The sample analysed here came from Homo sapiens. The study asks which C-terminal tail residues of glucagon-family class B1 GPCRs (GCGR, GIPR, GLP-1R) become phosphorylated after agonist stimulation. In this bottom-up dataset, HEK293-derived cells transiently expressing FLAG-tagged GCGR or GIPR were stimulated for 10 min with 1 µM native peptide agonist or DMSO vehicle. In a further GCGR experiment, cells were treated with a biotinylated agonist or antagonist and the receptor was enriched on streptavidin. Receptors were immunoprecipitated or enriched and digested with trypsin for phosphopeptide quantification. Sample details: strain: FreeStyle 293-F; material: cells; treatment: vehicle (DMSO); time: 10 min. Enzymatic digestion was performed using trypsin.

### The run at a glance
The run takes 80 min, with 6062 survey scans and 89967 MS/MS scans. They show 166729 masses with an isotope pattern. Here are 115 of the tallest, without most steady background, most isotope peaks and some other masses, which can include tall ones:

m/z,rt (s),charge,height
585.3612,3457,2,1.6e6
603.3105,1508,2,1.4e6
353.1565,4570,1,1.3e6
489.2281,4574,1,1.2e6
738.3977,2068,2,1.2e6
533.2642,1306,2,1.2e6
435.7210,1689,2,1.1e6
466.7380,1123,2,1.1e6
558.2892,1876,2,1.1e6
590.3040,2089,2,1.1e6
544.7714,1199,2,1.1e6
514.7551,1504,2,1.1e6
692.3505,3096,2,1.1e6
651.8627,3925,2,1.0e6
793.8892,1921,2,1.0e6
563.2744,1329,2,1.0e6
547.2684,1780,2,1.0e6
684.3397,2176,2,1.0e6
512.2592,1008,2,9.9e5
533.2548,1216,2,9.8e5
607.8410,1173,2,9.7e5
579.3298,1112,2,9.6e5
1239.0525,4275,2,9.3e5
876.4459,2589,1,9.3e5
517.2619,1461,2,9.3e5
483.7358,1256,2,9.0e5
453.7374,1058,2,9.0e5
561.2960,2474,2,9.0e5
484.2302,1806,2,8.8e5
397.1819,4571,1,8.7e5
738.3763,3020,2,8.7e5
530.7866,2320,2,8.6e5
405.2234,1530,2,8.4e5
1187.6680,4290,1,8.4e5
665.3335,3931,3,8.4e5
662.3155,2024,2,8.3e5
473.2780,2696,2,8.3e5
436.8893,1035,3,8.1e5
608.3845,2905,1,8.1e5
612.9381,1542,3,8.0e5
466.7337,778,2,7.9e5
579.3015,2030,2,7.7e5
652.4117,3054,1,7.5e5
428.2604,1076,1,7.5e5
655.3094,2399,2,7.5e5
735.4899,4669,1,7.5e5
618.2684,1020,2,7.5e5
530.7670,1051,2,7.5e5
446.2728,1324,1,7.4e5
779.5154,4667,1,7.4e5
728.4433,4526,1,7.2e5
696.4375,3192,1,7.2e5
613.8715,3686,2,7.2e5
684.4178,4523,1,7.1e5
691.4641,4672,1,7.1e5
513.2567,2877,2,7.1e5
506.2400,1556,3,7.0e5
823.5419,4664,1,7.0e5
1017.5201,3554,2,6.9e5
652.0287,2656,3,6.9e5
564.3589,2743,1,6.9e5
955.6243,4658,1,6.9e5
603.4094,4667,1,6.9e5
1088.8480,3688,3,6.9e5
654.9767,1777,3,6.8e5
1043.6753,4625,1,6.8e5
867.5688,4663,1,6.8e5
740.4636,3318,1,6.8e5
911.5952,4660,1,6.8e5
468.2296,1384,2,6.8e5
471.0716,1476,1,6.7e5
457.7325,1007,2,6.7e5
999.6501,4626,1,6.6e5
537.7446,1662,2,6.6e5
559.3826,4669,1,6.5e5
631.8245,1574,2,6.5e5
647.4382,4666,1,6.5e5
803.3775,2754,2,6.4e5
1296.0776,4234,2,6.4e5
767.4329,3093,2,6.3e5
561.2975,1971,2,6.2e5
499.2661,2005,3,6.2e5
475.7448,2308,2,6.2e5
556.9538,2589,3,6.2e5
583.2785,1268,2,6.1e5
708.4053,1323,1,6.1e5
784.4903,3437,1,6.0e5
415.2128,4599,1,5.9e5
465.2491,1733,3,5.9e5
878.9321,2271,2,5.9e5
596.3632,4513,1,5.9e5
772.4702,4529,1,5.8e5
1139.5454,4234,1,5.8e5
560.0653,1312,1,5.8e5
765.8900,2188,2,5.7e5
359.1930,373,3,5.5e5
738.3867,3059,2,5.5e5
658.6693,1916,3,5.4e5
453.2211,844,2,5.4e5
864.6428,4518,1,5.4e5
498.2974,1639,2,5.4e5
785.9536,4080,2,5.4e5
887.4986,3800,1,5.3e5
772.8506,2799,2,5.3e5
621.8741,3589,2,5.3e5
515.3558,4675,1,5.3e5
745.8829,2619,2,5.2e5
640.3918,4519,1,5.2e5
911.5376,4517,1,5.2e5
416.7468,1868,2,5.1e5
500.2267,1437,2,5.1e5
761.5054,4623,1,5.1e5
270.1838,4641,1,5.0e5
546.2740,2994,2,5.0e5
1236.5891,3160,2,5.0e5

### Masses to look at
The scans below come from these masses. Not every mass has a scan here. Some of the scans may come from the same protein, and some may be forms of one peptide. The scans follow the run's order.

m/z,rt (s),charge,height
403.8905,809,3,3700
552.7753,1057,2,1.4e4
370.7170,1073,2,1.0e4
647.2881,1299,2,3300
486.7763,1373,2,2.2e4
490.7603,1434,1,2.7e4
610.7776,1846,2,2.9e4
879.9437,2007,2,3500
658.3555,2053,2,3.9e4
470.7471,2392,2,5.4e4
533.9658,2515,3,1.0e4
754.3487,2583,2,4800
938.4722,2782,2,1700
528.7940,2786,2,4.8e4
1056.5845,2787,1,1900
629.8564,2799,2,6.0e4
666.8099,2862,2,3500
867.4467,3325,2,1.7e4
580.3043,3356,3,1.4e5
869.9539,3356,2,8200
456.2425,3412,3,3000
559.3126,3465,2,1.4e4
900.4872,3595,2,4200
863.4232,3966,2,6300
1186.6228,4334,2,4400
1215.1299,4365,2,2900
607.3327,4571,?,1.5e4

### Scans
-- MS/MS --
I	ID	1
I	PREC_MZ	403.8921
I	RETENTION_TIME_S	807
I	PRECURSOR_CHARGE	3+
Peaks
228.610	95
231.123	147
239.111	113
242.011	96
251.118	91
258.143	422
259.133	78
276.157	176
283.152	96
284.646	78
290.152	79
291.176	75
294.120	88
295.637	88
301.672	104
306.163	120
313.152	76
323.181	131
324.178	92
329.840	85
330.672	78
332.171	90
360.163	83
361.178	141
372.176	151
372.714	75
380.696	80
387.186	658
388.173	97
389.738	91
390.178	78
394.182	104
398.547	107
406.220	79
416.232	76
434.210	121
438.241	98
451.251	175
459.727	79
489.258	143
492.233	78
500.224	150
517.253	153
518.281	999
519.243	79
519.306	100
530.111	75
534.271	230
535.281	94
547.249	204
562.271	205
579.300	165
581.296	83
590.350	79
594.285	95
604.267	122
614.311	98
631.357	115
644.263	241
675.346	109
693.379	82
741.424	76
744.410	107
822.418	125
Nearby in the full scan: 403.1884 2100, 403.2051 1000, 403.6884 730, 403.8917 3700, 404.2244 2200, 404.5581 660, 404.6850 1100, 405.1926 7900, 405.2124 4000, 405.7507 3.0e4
Ranked matches:
  [Carbamidomethyl]-KHQQLLEEK, 50%
  KH[Carbamidomethyl]QQLLEEK, 5%
  none of these, 45%
Protein: Myosin-10 (MYH10, P35580), if the peptide is right
Annotation under the best match:
258.143,y2-H2O
259.133,y2-NH3
276.157,y2
290.152,b4++
323.181,b2
372.176,int LEE
387.186,y3-H2O
388.173,y3-NH3
394.182,int HQQ
434.210,b3-NH3
518.281,y4
562.271,b4-NH3
579.300,b4
631.357,y5
675.346,b5-NH3
741.424,y6-H2O

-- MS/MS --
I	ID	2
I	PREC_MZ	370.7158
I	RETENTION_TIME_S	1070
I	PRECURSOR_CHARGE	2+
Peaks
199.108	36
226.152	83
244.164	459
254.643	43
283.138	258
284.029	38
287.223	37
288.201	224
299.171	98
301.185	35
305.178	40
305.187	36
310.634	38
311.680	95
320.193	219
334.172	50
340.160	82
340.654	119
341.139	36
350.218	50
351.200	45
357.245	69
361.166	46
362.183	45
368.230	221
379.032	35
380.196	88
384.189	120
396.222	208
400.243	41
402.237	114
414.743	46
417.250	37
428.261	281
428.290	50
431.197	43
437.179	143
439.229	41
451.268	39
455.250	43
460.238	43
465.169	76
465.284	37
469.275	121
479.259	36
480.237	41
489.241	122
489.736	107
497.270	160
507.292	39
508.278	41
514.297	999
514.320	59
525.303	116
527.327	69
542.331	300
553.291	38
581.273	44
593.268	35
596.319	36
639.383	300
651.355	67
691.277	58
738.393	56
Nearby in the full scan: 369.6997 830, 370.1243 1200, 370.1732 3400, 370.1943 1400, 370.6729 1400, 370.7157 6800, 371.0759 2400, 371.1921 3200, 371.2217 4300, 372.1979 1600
Ranked matches:
  TPNAIPK, 98%
Protein: Myosin-10 (MYH10, P35580) (or a close relative)
Annotation:
199.108,b2
244.164,y2
283.138,int PNA
299.171,int NAI
311.680,y6-NH3++
320.193,y6++
357.245,y3
384.189,b4
396.222,int PNAI
428.290,y4
469.275,a5
479.259,b5-H2O
480.237,b5-NH3
497.270,b5
525.303,y5-NH3
542.331,y5
639.383,y6

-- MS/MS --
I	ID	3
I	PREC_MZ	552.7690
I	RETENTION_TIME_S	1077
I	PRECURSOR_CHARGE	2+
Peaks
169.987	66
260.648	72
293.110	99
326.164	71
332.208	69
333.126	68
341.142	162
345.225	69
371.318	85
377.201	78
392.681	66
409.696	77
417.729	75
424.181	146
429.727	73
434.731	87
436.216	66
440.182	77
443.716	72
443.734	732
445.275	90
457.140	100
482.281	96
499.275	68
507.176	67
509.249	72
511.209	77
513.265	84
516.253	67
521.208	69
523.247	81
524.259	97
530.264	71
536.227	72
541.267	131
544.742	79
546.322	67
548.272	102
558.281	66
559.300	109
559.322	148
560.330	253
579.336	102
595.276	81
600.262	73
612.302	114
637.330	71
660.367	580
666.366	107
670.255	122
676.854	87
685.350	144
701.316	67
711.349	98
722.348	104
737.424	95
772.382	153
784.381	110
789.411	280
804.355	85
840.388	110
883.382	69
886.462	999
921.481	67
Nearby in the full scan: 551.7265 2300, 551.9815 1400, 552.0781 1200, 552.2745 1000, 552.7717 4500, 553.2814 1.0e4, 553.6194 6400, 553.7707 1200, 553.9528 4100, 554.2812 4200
Ranked matches:
  SMPENTVAQK, 99%
Protein: Myosin-10 (MYH10, P35580)
Annotation:
341.142,int PEN
434.731,y8-H2O++
443.734,y8++
445.275,y4
509.249,y9++
546.322,y5
660.367,y6
772.382,y7-NH3
789.411,y7
886.462,y8

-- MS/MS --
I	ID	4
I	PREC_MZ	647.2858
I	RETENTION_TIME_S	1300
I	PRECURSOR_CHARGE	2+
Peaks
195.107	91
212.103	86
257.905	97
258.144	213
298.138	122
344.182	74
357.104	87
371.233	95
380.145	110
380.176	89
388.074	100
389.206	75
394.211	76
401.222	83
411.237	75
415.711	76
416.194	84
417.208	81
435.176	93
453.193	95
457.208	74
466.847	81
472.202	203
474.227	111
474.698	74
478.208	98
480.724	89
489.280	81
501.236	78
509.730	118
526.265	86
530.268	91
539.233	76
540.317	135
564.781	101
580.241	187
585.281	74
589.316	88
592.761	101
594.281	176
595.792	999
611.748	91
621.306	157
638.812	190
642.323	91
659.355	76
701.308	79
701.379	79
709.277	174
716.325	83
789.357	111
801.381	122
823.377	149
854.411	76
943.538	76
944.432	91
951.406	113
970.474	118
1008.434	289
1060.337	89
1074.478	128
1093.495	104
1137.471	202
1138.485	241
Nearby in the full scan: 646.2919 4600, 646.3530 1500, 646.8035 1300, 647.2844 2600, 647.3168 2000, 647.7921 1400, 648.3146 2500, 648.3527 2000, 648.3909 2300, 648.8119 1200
Ranked matches:
  [Carbamidomethyl]-VEGELEEM[Oxidation]ER, 90%
Protein: Myosin-10 (MYH10, P35580)
Annotation:
258.144,a2
472.202,b4
580.241,y4
585.281,b5
709.277,y5
944.432,y8-CH4SO
951.406,y7
1008.434,y8
1137.471,y9

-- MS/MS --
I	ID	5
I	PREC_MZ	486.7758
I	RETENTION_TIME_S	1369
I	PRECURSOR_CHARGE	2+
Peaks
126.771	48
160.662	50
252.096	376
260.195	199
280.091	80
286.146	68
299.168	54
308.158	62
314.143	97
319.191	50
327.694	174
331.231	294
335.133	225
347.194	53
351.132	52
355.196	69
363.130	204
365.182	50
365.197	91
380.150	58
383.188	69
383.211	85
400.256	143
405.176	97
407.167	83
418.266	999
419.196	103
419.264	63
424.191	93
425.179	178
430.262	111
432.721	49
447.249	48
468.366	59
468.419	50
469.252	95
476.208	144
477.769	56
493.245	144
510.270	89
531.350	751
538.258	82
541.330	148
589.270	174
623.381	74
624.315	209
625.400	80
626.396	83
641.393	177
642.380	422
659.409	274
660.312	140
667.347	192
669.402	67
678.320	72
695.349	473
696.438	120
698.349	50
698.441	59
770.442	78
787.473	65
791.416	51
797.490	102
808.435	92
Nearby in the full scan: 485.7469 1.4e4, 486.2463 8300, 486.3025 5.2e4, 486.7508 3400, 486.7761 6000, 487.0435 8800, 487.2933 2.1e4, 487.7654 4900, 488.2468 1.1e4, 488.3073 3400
Ranked matches:
  [Carbamidomethyl]-QQQLSALK, 85%
  none of these, 15%
Protein: Myosin-10 (MYH10, P35580)
Annotation:
260.195,y2
286.146,a2
314.143,b2
331.231,y3
400.256,y4-H2O
418.266,y4
424.191,b3-H2O
425.179,b3-NH3
477.769,prec-H2O++
531.350,y5
538.258,b4-NH3
624.315,b5-H2O
641.393,y6-H2O
642.380,y6-NH3
659.409,y6
695.349,b6-H2O
770.442,y7-NH3
787.473,y7
808.435,b7-H2O

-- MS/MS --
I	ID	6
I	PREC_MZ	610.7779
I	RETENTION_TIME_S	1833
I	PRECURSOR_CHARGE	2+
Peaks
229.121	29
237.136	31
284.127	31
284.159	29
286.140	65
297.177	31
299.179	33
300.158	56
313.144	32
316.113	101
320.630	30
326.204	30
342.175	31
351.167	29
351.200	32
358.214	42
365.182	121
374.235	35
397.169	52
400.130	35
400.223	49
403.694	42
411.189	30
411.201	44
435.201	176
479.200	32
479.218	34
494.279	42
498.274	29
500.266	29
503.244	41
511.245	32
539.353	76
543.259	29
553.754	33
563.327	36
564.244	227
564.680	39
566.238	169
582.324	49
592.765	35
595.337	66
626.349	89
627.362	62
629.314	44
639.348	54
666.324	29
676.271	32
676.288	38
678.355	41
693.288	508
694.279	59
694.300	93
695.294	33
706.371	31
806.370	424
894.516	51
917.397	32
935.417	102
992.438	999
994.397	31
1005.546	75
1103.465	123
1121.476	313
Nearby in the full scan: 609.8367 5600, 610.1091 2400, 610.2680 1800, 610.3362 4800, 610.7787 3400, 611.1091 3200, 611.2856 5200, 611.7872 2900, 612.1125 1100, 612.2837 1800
Ranked matches:
  VEGELEEMER, 99%
Protein: Myosin-10 (MYH10, P35580)
Annotation:
229.121,b2
286.140,b3
300.158,int GEL
316.113,int EGE
397.169,b4-H2O
403.694,y6++
435.201,y3
564.244,y4
676.271,y5-NH3
693.288,y5
806.370,y6
917.397,b8
935.417,y7
992.438,y8
1103.465,y9-H2O
1121.476,y9

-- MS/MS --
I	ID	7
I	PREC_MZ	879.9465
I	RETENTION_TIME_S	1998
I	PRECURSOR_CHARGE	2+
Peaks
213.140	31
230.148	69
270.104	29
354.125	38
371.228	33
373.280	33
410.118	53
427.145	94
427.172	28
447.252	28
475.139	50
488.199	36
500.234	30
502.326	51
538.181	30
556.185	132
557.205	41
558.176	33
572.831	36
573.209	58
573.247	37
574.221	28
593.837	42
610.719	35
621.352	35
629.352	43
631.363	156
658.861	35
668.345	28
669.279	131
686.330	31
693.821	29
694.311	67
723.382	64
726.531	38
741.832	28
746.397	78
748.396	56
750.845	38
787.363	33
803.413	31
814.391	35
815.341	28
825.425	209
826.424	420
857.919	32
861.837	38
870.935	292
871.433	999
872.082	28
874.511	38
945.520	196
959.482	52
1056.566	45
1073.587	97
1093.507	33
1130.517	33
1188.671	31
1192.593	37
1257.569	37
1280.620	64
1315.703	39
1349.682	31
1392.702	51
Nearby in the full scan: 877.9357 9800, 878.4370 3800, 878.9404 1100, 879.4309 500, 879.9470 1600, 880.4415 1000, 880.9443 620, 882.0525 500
Ranked matches:
  [Carbamidomethyl]-QEEELQAKDEELLK, 60%
  QEE[Carbamidomethyl]ELQAKDEELLK, 5%
  QE[Carbamidomethyl]EELQAKDEELLK, 5%
  none of these, 30%
Protein: Myosin-10 (MYH10, P35580), if the peptide is right
Annotation under the best match:
373.280,y3
427.145,b3-NH3
500.234,int EELQ
502.326,y4
556.185,b4-NH3
573.209,b4
593.837,y10++
631.363,y5
669.279,b5-NH3
741.832,b12-NH3++
746.397,y6
870.935,prec-H2O++
871.433,prec-NH3++
945.520,y8
1056.566,y9-NH3
1073.587,y9
1257.569,b10
1315.703,y11

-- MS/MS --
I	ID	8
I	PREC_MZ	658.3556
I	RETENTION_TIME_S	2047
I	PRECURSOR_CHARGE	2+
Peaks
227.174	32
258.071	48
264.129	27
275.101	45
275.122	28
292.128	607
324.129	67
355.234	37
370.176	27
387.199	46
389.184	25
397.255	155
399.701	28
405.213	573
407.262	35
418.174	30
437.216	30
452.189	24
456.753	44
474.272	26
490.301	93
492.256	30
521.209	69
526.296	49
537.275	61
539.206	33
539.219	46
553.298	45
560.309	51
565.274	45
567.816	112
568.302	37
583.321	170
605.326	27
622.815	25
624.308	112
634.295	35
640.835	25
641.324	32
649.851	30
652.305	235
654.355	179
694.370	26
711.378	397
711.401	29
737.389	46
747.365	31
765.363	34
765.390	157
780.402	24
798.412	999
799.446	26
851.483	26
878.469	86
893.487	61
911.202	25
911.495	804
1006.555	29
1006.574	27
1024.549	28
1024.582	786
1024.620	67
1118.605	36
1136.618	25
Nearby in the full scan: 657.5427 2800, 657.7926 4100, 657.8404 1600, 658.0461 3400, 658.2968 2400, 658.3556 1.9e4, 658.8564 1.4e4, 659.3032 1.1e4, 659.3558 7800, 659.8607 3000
Ranked matches:
  YQLLSGAGEHLK, 99%
Protein: Myosin-10 (MYH10, P35580)
Annotation:
227.174,int LL
264.129,a2
275.101,b2-NH3
292.128,b2
324.129,int GEH
355.234,int QLL
387.199,b3-H2O
397.255,y3
405.213,b3
437.216,int GEHL
526.296,y4
567.816,y11-H2O++
568.302,y11-NH3++
583.321,y5
605.326,b5
649.851,prec-NH3++
654.355,y6
711.378,y7
780.402,y8-H2O
798.412,y8
893.487,y9-H2O
911.495,y9
1006.574,y10-H2O
1024.582,y10

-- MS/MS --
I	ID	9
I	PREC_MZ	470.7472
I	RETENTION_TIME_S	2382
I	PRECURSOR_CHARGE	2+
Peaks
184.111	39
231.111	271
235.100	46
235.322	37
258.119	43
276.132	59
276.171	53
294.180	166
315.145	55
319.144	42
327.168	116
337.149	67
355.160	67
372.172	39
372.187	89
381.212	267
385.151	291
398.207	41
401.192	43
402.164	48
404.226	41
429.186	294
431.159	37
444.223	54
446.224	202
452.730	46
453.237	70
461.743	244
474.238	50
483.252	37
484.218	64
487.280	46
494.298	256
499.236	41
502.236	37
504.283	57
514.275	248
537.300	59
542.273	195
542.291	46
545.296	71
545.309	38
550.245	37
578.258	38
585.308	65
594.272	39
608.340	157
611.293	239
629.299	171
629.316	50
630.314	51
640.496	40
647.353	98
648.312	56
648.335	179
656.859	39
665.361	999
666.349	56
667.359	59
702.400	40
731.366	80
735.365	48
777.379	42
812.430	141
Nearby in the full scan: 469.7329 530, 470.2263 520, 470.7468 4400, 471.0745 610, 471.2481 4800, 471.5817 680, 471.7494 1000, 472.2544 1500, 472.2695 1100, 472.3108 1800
Ranked matches:
  QFGNISFK, 99%
Protein: Myosin-10 (MYH10, P35580)
Annotation:
258.119,b2-H2O
276.132,b2
276.171,y2-H2O
294.180,y2
315.145,b3-H2O
372.187,int GNIS
381.212,y3
398.207,y7-NH3++
429.186,b4-H2O
461.743,prec-H2O++
494.298,y4
542.273,b5-H2O
608.340,y5
629.299,b6-H2O
647.353,y6-H2O
648.335,y6-NH3
665.361,y6
812.430,y7

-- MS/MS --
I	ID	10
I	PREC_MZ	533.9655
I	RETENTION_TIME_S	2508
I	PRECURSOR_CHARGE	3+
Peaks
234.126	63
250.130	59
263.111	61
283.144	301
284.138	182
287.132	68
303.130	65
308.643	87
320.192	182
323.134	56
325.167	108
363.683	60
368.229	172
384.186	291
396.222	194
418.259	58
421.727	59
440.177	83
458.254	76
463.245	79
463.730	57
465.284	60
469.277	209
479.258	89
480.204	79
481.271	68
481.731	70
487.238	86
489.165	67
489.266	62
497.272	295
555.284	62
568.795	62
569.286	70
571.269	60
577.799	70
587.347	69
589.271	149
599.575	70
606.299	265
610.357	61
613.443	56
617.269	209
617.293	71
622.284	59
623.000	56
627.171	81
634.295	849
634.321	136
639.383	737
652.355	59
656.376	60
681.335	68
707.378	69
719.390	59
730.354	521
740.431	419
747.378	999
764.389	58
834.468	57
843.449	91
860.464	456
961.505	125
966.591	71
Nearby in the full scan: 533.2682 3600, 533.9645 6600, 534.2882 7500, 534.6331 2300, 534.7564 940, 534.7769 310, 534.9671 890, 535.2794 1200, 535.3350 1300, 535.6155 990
Ranked matches:
  [Carbamidomethyl]-QRYEILTPNAIPK, 35%
  none of these, 65%
Protein: Myosin-10 (MYH10, P35580) (or a close relative), if the peptide is right
Annotation:
308.643,b4-H2O++
320.192,y6++
384.186,int TPNA
396.222,int PNAI
418.259,y8-H2O++
421.727,b6-H2O++
487.238,b3-H2O
577.799,b9-H2O++
606.299,a4
617.269,b4-NH3
634.295,b4
639.383,y6
730.354,b5-NH3
740.431,y7
747.378,b5
860.464,b6
961.505,b7
966.591,y9

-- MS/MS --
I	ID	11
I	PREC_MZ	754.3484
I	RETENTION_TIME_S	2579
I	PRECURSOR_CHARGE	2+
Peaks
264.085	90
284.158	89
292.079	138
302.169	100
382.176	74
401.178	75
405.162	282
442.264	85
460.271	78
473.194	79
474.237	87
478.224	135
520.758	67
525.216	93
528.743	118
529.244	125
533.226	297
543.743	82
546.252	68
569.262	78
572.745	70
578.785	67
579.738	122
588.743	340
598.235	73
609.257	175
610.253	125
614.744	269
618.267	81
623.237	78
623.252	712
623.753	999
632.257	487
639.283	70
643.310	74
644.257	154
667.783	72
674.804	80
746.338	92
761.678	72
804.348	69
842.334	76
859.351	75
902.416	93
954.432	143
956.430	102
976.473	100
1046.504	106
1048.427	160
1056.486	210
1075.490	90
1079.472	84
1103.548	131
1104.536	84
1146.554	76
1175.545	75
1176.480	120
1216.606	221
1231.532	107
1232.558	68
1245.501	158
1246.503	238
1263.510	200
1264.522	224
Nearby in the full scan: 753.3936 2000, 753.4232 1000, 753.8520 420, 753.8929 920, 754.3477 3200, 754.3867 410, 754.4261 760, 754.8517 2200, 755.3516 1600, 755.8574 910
Ranked matches:
  C[Carbamidomethyl]MLQDREDQSIL, 99%
Protein: Myosin-10 (MYH10, P35580)
Annotation:
264.085,a2
292.079,b2
401.178,int DRE
405.162,b3
442.264,y4-H2O
460.271,y4
533.226,b4
579.738,b9-H2O++
588.743,b9++
623.252,b10-H2O++
623.753,b10-NH3++
632.257,b10++
804.348,b6
1048.427,b8
1103.548,y9
1176.480,b9
1216.606,y10
1245.501,b10-H2O
1246.503,b10-NH3
1263.510,b10
1264.522,b10 isotope

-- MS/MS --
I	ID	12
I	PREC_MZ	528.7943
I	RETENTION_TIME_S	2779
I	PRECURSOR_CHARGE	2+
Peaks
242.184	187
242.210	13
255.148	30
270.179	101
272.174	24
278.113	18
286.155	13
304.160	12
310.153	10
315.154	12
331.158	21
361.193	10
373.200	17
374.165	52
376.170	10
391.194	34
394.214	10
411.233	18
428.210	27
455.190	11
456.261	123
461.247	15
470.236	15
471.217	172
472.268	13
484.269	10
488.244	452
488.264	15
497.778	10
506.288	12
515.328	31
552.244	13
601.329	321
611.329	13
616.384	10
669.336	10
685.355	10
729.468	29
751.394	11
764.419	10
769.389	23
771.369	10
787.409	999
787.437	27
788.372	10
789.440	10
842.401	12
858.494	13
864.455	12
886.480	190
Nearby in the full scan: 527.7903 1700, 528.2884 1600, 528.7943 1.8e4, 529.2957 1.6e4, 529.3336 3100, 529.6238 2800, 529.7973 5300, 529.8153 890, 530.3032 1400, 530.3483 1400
Ranked matches:
  [Carbamidomethyl]-LVWIPSER, 90%
Protein: Myosin-10 (MYH10, P35580)
Annotation:
242.184,a2
270.179,b2
286.155,y2-H2O
304.160,y2
374.165,y3-NH3
391.194,y3
394.214,y6++
456.261,b3
470.236,y4-H2O
471.217,y4-NH3
488.244,y4
601.329,y5
769.389,y6-H2O
787.409,y6
864.455,b7-H2O
886.480,y7

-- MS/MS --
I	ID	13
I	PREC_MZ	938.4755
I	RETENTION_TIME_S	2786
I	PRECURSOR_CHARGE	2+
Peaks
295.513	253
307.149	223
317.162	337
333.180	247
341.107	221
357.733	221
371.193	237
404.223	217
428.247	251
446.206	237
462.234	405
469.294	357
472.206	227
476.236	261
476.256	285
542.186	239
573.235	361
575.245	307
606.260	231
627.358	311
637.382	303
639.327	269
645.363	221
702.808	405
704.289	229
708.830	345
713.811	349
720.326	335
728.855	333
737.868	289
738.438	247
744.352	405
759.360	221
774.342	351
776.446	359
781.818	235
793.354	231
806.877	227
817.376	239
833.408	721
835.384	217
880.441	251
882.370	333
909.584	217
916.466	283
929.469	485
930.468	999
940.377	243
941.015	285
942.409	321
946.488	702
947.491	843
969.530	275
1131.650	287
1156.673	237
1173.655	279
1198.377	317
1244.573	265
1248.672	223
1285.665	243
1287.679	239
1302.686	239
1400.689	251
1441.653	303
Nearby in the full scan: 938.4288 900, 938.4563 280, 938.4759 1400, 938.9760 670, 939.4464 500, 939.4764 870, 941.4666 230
Ranked matches:
  KM[Carbamidomethyl]EEEILLLEDQNSK, 45%
  KME[Carbamidomethyl]EEILLLEDQNSK, 15%
  K[Carbamidomethyl]MEEEILLLEDQNSK, 5%
  none of these, 35%
Protein: Myosin-10 (MYH10, P35580), if the peptide is right
Annotation under the best match:
317.162,b2
446.206,b3
575.245,b4
704.289,b5
720.326,y6
817.376,b6
833.408,y7
929.469,prec-H2O++
930.468,b7
946.488,y8
947.491,y8 isotope
1285.665,b10
1400.689,b11

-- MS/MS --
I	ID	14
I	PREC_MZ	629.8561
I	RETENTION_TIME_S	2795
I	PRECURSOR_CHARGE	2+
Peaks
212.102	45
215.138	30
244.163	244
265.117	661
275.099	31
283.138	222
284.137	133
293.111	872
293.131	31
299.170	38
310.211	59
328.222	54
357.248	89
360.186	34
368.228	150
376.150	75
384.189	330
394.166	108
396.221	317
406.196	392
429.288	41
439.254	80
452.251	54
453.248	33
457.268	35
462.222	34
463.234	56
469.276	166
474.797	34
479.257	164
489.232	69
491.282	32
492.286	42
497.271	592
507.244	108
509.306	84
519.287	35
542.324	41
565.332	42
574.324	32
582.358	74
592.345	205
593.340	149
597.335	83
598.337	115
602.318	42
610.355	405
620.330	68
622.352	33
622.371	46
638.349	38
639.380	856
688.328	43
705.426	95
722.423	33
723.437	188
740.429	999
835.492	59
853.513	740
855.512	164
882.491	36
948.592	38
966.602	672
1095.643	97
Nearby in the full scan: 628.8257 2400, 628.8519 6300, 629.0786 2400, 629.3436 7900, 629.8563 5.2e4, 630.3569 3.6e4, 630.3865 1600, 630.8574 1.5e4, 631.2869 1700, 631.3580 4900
Compared with scan 2, the neutral mass is about 518.28 Da heavier. Recurring here: that scan's y2, y3, y5 and y6.
Ranked matches:
  YEILTPNAIPK, 99%
Protein: Myosin-10 (MYH10, P35580) (or a close relative)
Annotation:
212.102,int PN
215.138,int LT
244.163,y2
265.117,a2
275.099,b2-H2O
283.138,int PNA
293.111,b2
299.170,int NAI
310.211,int ILT-H2O
328.222,int ILT
357.248,y3
384.189,int TPNA
396.221,int PNAI
406.196,b3
474.797,y9-H2O++
491.282,a4
519.287,b4
542.324,y5
602.318,b5-H2O
620.330,b5
622.352,y6-NH3
639.380,y6
722.423,y7-H2O
740.429,y7
835.492,y8-H2O
853.513,y8
948.592,y9-H2O
966.602,y9
1095.643,y10

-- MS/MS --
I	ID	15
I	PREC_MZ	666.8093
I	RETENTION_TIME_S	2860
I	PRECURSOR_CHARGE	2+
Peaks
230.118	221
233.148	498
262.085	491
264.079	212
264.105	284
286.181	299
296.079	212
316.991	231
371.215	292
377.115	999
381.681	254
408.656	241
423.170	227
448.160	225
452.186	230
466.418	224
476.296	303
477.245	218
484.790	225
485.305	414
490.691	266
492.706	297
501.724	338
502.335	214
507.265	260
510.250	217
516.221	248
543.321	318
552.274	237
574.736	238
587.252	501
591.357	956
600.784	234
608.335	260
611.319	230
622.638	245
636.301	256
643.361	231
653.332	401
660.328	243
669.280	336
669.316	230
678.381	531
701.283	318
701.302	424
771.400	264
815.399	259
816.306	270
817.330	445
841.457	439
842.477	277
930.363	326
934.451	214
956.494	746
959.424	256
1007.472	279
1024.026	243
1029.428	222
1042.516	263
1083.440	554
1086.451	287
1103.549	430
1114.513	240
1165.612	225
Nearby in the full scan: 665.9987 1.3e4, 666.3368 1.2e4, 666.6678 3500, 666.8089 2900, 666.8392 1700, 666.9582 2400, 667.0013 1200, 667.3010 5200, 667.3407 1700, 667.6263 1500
Ranked matches:
  NM[Oxidation]DPLNDNVATL, 99%
Protein: Myosin-10 (MYH10, P35580)
Annotation:
233.148,y2
262.085,b2
286.181,y3-H2O
377.115,b3
587.252,b5
701.302,b6
816.306,b7
841.457,y8-H2O
930.363,b8
956.494,y9
1029.428,b9
1083.440,b10-NH3

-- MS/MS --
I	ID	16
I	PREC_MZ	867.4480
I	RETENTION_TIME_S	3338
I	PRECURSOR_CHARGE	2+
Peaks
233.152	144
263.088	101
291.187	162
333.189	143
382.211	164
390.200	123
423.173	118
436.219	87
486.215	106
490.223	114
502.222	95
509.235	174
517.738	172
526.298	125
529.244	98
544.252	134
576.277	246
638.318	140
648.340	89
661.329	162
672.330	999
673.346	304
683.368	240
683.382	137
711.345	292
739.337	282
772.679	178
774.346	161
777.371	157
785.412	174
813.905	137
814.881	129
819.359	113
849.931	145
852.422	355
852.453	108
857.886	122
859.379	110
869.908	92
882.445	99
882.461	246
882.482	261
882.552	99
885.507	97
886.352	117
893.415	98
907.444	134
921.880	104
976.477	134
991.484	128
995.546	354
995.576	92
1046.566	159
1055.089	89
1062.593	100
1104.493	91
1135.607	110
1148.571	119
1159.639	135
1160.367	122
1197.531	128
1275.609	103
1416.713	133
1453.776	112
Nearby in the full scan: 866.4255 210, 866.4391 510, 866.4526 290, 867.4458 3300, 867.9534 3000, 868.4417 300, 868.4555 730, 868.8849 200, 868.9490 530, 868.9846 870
Ranked matches:
  [Carbamidomethyl]-FLSNGYIPIPGQQDK, 75%
  none of these, 25%
Protein: Myosin-10 (MYH10, P35580), if the peptide is right
Annotation:
390.200,y3
502.222,b4-NH3
576.277,b5
672.330,y6
711.345,a6
739.337,b6
785.412,y7
852.422,b7
882.461,y8
995.546,y9
1416.713,y13

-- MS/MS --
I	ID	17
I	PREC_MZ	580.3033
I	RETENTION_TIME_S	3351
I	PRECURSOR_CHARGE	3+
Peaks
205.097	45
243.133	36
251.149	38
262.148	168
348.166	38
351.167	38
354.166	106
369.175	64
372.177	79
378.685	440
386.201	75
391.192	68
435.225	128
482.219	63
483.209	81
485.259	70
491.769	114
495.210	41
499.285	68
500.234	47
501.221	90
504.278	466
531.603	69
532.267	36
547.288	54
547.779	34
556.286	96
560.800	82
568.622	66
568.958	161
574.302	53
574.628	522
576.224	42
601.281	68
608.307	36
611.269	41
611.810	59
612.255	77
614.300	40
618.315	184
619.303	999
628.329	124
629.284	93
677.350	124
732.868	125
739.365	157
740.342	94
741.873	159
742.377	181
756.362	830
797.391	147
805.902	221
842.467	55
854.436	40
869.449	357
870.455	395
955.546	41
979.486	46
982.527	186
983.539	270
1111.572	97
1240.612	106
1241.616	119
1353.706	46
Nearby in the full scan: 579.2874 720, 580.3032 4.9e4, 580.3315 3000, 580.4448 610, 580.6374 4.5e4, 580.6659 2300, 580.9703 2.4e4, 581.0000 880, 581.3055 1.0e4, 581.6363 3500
Ranked matches:
  KQELEEILHDLESR, 99%
Protein: Myosin-10 (MYH10, P35580)
Annotation:
243.133,int EL
251.149,int LH
262.148,y2
354.166,int ELE-H2O
369.175,b3-NH3
372.177,int ELE
378.685,y6++
386.201,b3
391.192,y3
435.225,y7++
485.259,int LEEI
491.769,y8++
499.285,b4
500.234,int QELE
501.221,int ELEE
504.278,y4
547.288,y9-H2O++
547.779,y9-NH3++
556.286,y9++
560.800,b9++
574.302,prec-H2O+++
574.628,prec-NH3+++
611.810,y10-H2O++
618.315,b10++
619.303,y5
628.329,b5
677.350,y11++
732.868,y12-H2O++
739.365,b6-H2O
740.342,b6-NH3
741.873,y12++
742.377,y12++ isotope
756.362,y6
797.391,y13-NH3++
805.902,y13++
869.449,y7
870.455,b7
955.546,a8
982.527,y8
983.539,b8
1111.572,y9
1240.612,y10
1241.616,y10 isotope
1353.706,y11

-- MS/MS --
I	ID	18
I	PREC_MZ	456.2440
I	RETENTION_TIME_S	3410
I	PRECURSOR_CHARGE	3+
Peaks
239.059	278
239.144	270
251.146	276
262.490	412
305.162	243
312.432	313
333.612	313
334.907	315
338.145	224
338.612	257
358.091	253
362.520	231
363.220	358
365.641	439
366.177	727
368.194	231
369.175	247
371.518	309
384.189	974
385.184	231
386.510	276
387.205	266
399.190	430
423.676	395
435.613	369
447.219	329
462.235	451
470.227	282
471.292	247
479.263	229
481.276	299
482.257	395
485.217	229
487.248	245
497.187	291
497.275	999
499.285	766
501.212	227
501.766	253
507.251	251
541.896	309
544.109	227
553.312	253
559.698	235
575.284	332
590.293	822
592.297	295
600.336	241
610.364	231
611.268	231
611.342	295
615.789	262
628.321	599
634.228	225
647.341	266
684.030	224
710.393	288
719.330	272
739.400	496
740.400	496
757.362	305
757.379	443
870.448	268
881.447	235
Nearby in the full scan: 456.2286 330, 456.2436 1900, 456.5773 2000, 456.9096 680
Against scan 17, the neutral mass is about 372.18 Da lighter. Shared peaks include scan 17's b4, b5 and b7. Moved by the same mass: that scan's y6 to 384.189 (y3 here), y7 to 497.275 (y4 here), y8 to 610.364 (y5 here), y9 to 739.400 (y6 here).
Ranked matches:
  KQELEEILHDL, 99%
Protein: Myosin-10 (MYH10, P35580)
Annotation:
366.177,y3-H2O
368.194,b3-H2O
369.175,b3-NH3
384.189,y3
471.292,a4
479.263,y4-H2O
481.276,b4-H2O
482.257,b4-NH3
497.275,y4
499.285,b4
600.336,a5
610.364,y5
628.321,b5
739.400,y6
757.379,b6
870.448,b7

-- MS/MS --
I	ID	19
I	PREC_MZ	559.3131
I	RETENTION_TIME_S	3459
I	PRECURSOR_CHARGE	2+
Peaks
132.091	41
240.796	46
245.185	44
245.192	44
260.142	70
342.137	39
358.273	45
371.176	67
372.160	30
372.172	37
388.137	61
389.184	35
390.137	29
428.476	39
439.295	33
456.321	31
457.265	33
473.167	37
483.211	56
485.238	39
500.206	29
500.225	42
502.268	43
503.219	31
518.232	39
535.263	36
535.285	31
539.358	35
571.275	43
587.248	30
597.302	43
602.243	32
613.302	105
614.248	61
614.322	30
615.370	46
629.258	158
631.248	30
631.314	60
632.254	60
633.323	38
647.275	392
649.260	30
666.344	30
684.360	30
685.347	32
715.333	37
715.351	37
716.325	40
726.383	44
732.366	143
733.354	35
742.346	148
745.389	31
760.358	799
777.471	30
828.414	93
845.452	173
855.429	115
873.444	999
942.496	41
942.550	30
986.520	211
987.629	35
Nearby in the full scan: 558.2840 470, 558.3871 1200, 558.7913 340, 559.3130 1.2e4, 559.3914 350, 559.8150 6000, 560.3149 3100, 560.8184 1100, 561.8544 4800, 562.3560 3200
Ranked matches:
  KMEEEILLL, 99%
Protein: Myosin-10 (MYH10, P35580)
Annotation:
245.185,y2
260.142,b2
358.273,y3
371.176,b3-H2O
372.160,b3-NH3
372.172,b6-NH3++
388.137,int EEE
389.184,b3
390.137,int MEE
500.225,b4-H2O
518.232,b4
629.258,b5-H2O
647.275,b5
732.366,a6
742.346,b6-H2O
760.358,b6
845.452,a7
855.429,b7-H2O
873.444,b7
986.520,b8

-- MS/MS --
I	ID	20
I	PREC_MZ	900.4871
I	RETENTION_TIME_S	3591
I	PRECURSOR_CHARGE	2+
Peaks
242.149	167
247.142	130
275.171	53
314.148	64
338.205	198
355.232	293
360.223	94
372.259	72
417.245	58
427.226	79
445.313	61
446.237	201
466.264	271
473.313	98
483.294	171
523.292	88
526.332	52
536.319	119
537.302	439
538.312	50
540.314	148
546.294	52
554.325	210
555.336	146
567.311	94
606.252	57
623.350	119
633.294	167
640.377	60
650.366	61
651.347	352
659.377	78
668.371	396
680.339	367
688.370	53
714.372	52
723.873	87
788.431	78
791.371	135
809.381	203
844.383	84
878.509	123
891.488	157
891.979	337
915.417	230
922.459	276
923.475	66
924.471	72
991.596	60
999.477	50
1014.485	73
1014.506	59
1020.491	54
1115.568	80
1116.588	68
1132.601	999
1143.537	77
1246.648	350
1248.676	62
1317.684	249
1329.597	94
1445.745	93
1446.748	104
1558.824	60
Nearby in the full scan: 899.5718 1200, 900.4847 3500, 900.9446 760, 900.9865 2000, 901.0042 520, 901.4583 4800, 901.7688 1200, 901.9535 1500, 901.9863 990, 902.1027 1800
Ranked matches: no confident match

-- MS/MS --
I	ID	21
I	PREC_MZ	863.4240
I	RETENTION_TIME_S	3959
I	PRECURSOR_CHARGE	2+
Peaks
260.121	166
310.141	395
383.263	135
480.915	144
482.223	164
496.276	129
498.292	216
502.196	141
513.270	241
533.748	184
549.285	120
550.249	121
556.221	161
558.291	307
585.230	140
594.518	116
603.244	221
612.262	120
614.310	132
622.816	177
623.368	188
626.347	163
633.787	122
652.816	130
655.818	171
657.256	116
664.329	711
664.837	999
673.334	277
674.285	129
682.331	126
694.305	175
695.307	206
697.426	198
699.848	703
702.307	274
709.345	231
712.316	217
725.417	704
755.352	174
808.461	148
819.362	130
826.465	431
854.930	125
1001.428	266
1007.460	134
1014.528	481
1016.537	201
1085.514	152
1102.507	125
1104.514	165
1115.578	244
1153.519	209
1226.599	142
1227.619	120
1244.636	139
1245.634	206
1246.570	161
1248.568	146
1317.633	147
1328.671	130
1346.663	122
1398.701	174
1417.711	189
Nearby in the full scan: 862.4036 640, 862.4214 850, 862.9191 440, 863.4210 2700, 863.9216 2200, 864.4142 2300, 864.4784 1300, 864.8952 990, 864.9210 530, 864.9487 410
Ranked matches:
  IVGLDQVTGMTETAFGS, 99%
Protein: Myosin-10 (MYH10, P35580)
Annotation:
310.141,y3
383.263,b4
482.223,y5
498.292,b5
626.347,b6
694.305,y7-H2O
697.426,a7
712.316,y7
725.417,b7
808.461,b8-H2O
826.465,b8
1001.428,y10
1014.528,b10
1115.578,b11
1226.599,b12-H2O
1244.636,b12
1245.634,b12 isotope
1398.701,b14-H2O

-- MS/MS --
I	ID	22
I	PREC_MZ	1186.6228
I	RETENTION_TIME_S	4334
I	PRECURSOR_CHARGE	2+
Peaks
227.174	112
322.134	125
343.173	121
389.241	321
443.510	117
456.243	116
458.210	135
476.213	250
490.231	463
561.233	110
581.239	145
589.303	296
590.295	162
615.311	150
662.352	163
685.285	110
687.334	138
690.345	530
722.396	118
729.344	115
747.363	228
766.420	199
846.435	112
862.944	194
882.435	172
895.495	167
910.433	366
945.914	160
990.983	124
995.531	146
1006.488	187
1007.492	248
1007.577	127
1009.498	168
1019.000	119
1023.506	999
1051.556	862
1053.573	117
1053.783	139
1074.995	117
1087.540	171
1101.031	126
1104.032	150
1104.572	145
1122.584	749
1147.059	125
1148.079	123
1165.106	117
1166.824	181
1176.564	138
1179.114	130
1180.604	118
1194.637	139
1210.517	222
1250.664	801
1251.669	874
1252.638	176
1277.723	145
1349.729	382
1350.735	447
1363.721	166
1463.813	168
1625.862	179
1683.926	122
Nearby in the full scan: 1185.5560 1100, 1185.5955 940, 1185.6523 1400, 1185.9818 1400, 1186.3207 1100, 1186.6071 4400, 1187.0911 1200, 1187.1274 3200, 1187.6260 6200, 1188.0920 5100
Ranked matches:
  INFDVTGYIVGANIETYLLEK, 99%
Protein: Myosin-10 (MYH10, P35580) (or a close relative)
Annotation:
227.174,int LL
389.241,y3
476.213,int NFDV
490.231,b4
589.303,b5
662.352,a6
690.345,b6
729.344,b7-H2O
747.363,b7
766.420,y6
882.435,a8
910.433,b8
1006.488,b9-NH3
1023.506,b9
1104.572,b10-H2O
1122.584,b10
1250.664,b12
1251.669,b12 isotope
1349.729,y12
1350.735,y12 isotope
1625.862,y14

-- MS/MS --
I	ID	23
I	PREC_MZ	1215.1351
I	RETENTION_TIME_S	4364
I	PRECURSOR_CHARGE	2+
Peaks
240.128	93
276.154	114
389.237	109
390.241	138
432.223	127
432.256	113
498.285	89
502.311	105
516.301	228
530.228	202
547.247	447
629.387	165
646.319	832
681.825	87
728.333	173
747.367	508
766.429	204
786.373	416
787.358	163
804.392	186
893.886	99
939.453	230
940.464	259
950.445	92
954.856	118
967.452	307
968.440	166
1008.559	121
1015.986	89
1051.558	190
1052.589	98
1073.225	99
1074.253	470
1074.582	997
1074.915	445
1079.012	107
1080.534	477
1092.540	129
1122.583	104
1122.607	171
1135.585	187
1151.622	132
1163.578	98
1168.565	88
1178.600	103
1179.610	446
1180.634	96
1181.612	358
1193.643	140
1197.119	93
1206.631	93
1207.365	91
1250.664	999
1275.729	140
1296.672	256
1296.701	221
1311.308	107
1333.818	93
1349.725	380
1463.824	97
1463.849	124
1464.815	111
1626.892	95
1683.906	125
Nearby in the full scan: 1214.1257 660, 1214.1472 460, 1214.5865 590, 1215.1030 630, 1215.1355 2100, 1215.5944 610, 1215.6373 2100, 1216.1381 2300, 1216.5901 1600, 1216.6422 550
Compared with scan 22, this peptide measures about 57.02 Da heavier. Shared peaks include scan 22's y3, y6 and y12. Shifted by that mass: that scan's b4 to 547.247, b5 to 646.319, b6 to 747.367, b7 to 804.392, b8 to 967.452.
Ranked matches:
  [Carbamidomethyl]-INFDVTGYIVGANIETYLLEK, 75%
  none of these, 25%
Protein: Myosin-10 (MYH10, P35580) (or a close relative), if the peptide is right
Annotation:
276.154,y2
389.237,y3
390.241,int YLL
432.223,b3
530.228,b4-NH3
547.247,b4
646.319,b5
747.367,b6
766.429,y6
786.373,b7-H2O
787.358,b7-NH3
804.392,b7
939.453,a8
940.464,a8 isotope
967.452,b8
1008.559,y8
1080.534,b9
1122.607,y9
1179.610,b10
1193.643,y10
1206.631,prec-NH3++
1250.664,y11
1349.725,y12

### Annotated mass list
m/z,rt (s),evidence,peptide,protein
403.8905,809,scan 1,[Carbamidomethyl]-KHQQLLEEK (only a guess),"MYH10, if the peptide is right"
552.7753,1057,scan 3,SMPENTVAQK,MYH10
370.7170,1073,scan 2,TPNAIPK,MYH10 (or a close relative)
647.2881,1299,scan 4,[Carbamidomethyl]-VEGELEEM[Oxidation]ER,MYH10
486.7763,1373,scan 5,[Carbamidomethyl]-QQQLSALK,MYH10
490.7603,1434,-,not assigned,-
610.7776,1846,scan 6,VEGELEEMER,MYH10
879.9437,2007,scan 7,[Carbamidomethyl]-QEEELQAKDEELLK (uncertain),"MYH10, if the peptide is right"
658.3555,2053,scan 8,YQLLSGAGEHLK,MYH10
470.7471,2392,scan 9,QFGNISFK,MYH10
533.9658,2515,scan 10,[Carbamidomethyl]-QRYEILTPNAIPK (only a guess),"MYH10 (or a close relative), if the peptide is right"
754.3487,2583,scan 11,C[Carbamidomethyl]MLQDREDQSIL,MYH10
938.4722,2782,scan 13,KM[Carbamidomethyl]EEEILLLEDQNSK (only a guess),"MYH10, if the peptide is right"
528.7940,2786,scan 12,[Carbamidomethyl]-LVWIPSER,MYH10
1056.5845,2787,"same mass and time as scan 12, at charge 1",[Carbamidomethyl]-LVWIPSER,MYH10
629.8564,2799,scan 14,YEILTPNAIPK,MYH10 (or a close relative)
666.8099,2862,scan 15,NM[Oxidation]DPLNDNVATL,MYH10
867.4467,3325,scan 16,[Carbamidomethyl]-FLSNGYIPIPGQQDK (uncertain),"MYH10, if the peptide is right"
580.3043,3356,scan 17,KQELEEILHDLESR,MYH10
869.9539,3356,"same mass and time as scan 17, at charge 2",KQELEEILHDLESR,MYH10
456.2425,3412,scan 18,KQELEEILHDL,MYH10
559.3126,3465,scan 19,KMEEEILLL,MYH10
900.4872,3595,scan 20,not assigned,-
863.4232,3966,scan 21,IVGLDQVTGMTETAFGS,MYH10
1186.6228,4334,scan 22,INFDVTGYIVGANIETYLLEK,MYH10 (or a close relative)
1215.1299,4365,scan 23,[Carbamidomethyl]-INFDVTGYIVGANIETYLLEK (uncertain),"MYH10 (or a close relative), if the peptide is right"
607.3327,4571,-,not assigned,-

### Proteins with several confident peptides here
- Scans 2, 3, 4, 5, 6, 8, 9, 11, 12, 14, 15, 17, 18, 19, 21 and 22: 15 peptides of Myosin-10 (MYH10, P35580). These scans cover residues 35-42, 164-175, 248-268, 285-296, 355-362, 371-380, 595-606, 625-641, 728-738, 810-817, 871-880, 917-930 and 982-990 of its 1976 residues. 3 of the peptides could also come from a close relative. Scans 1, 7, 10, 13, 16 and 23 may belong here too.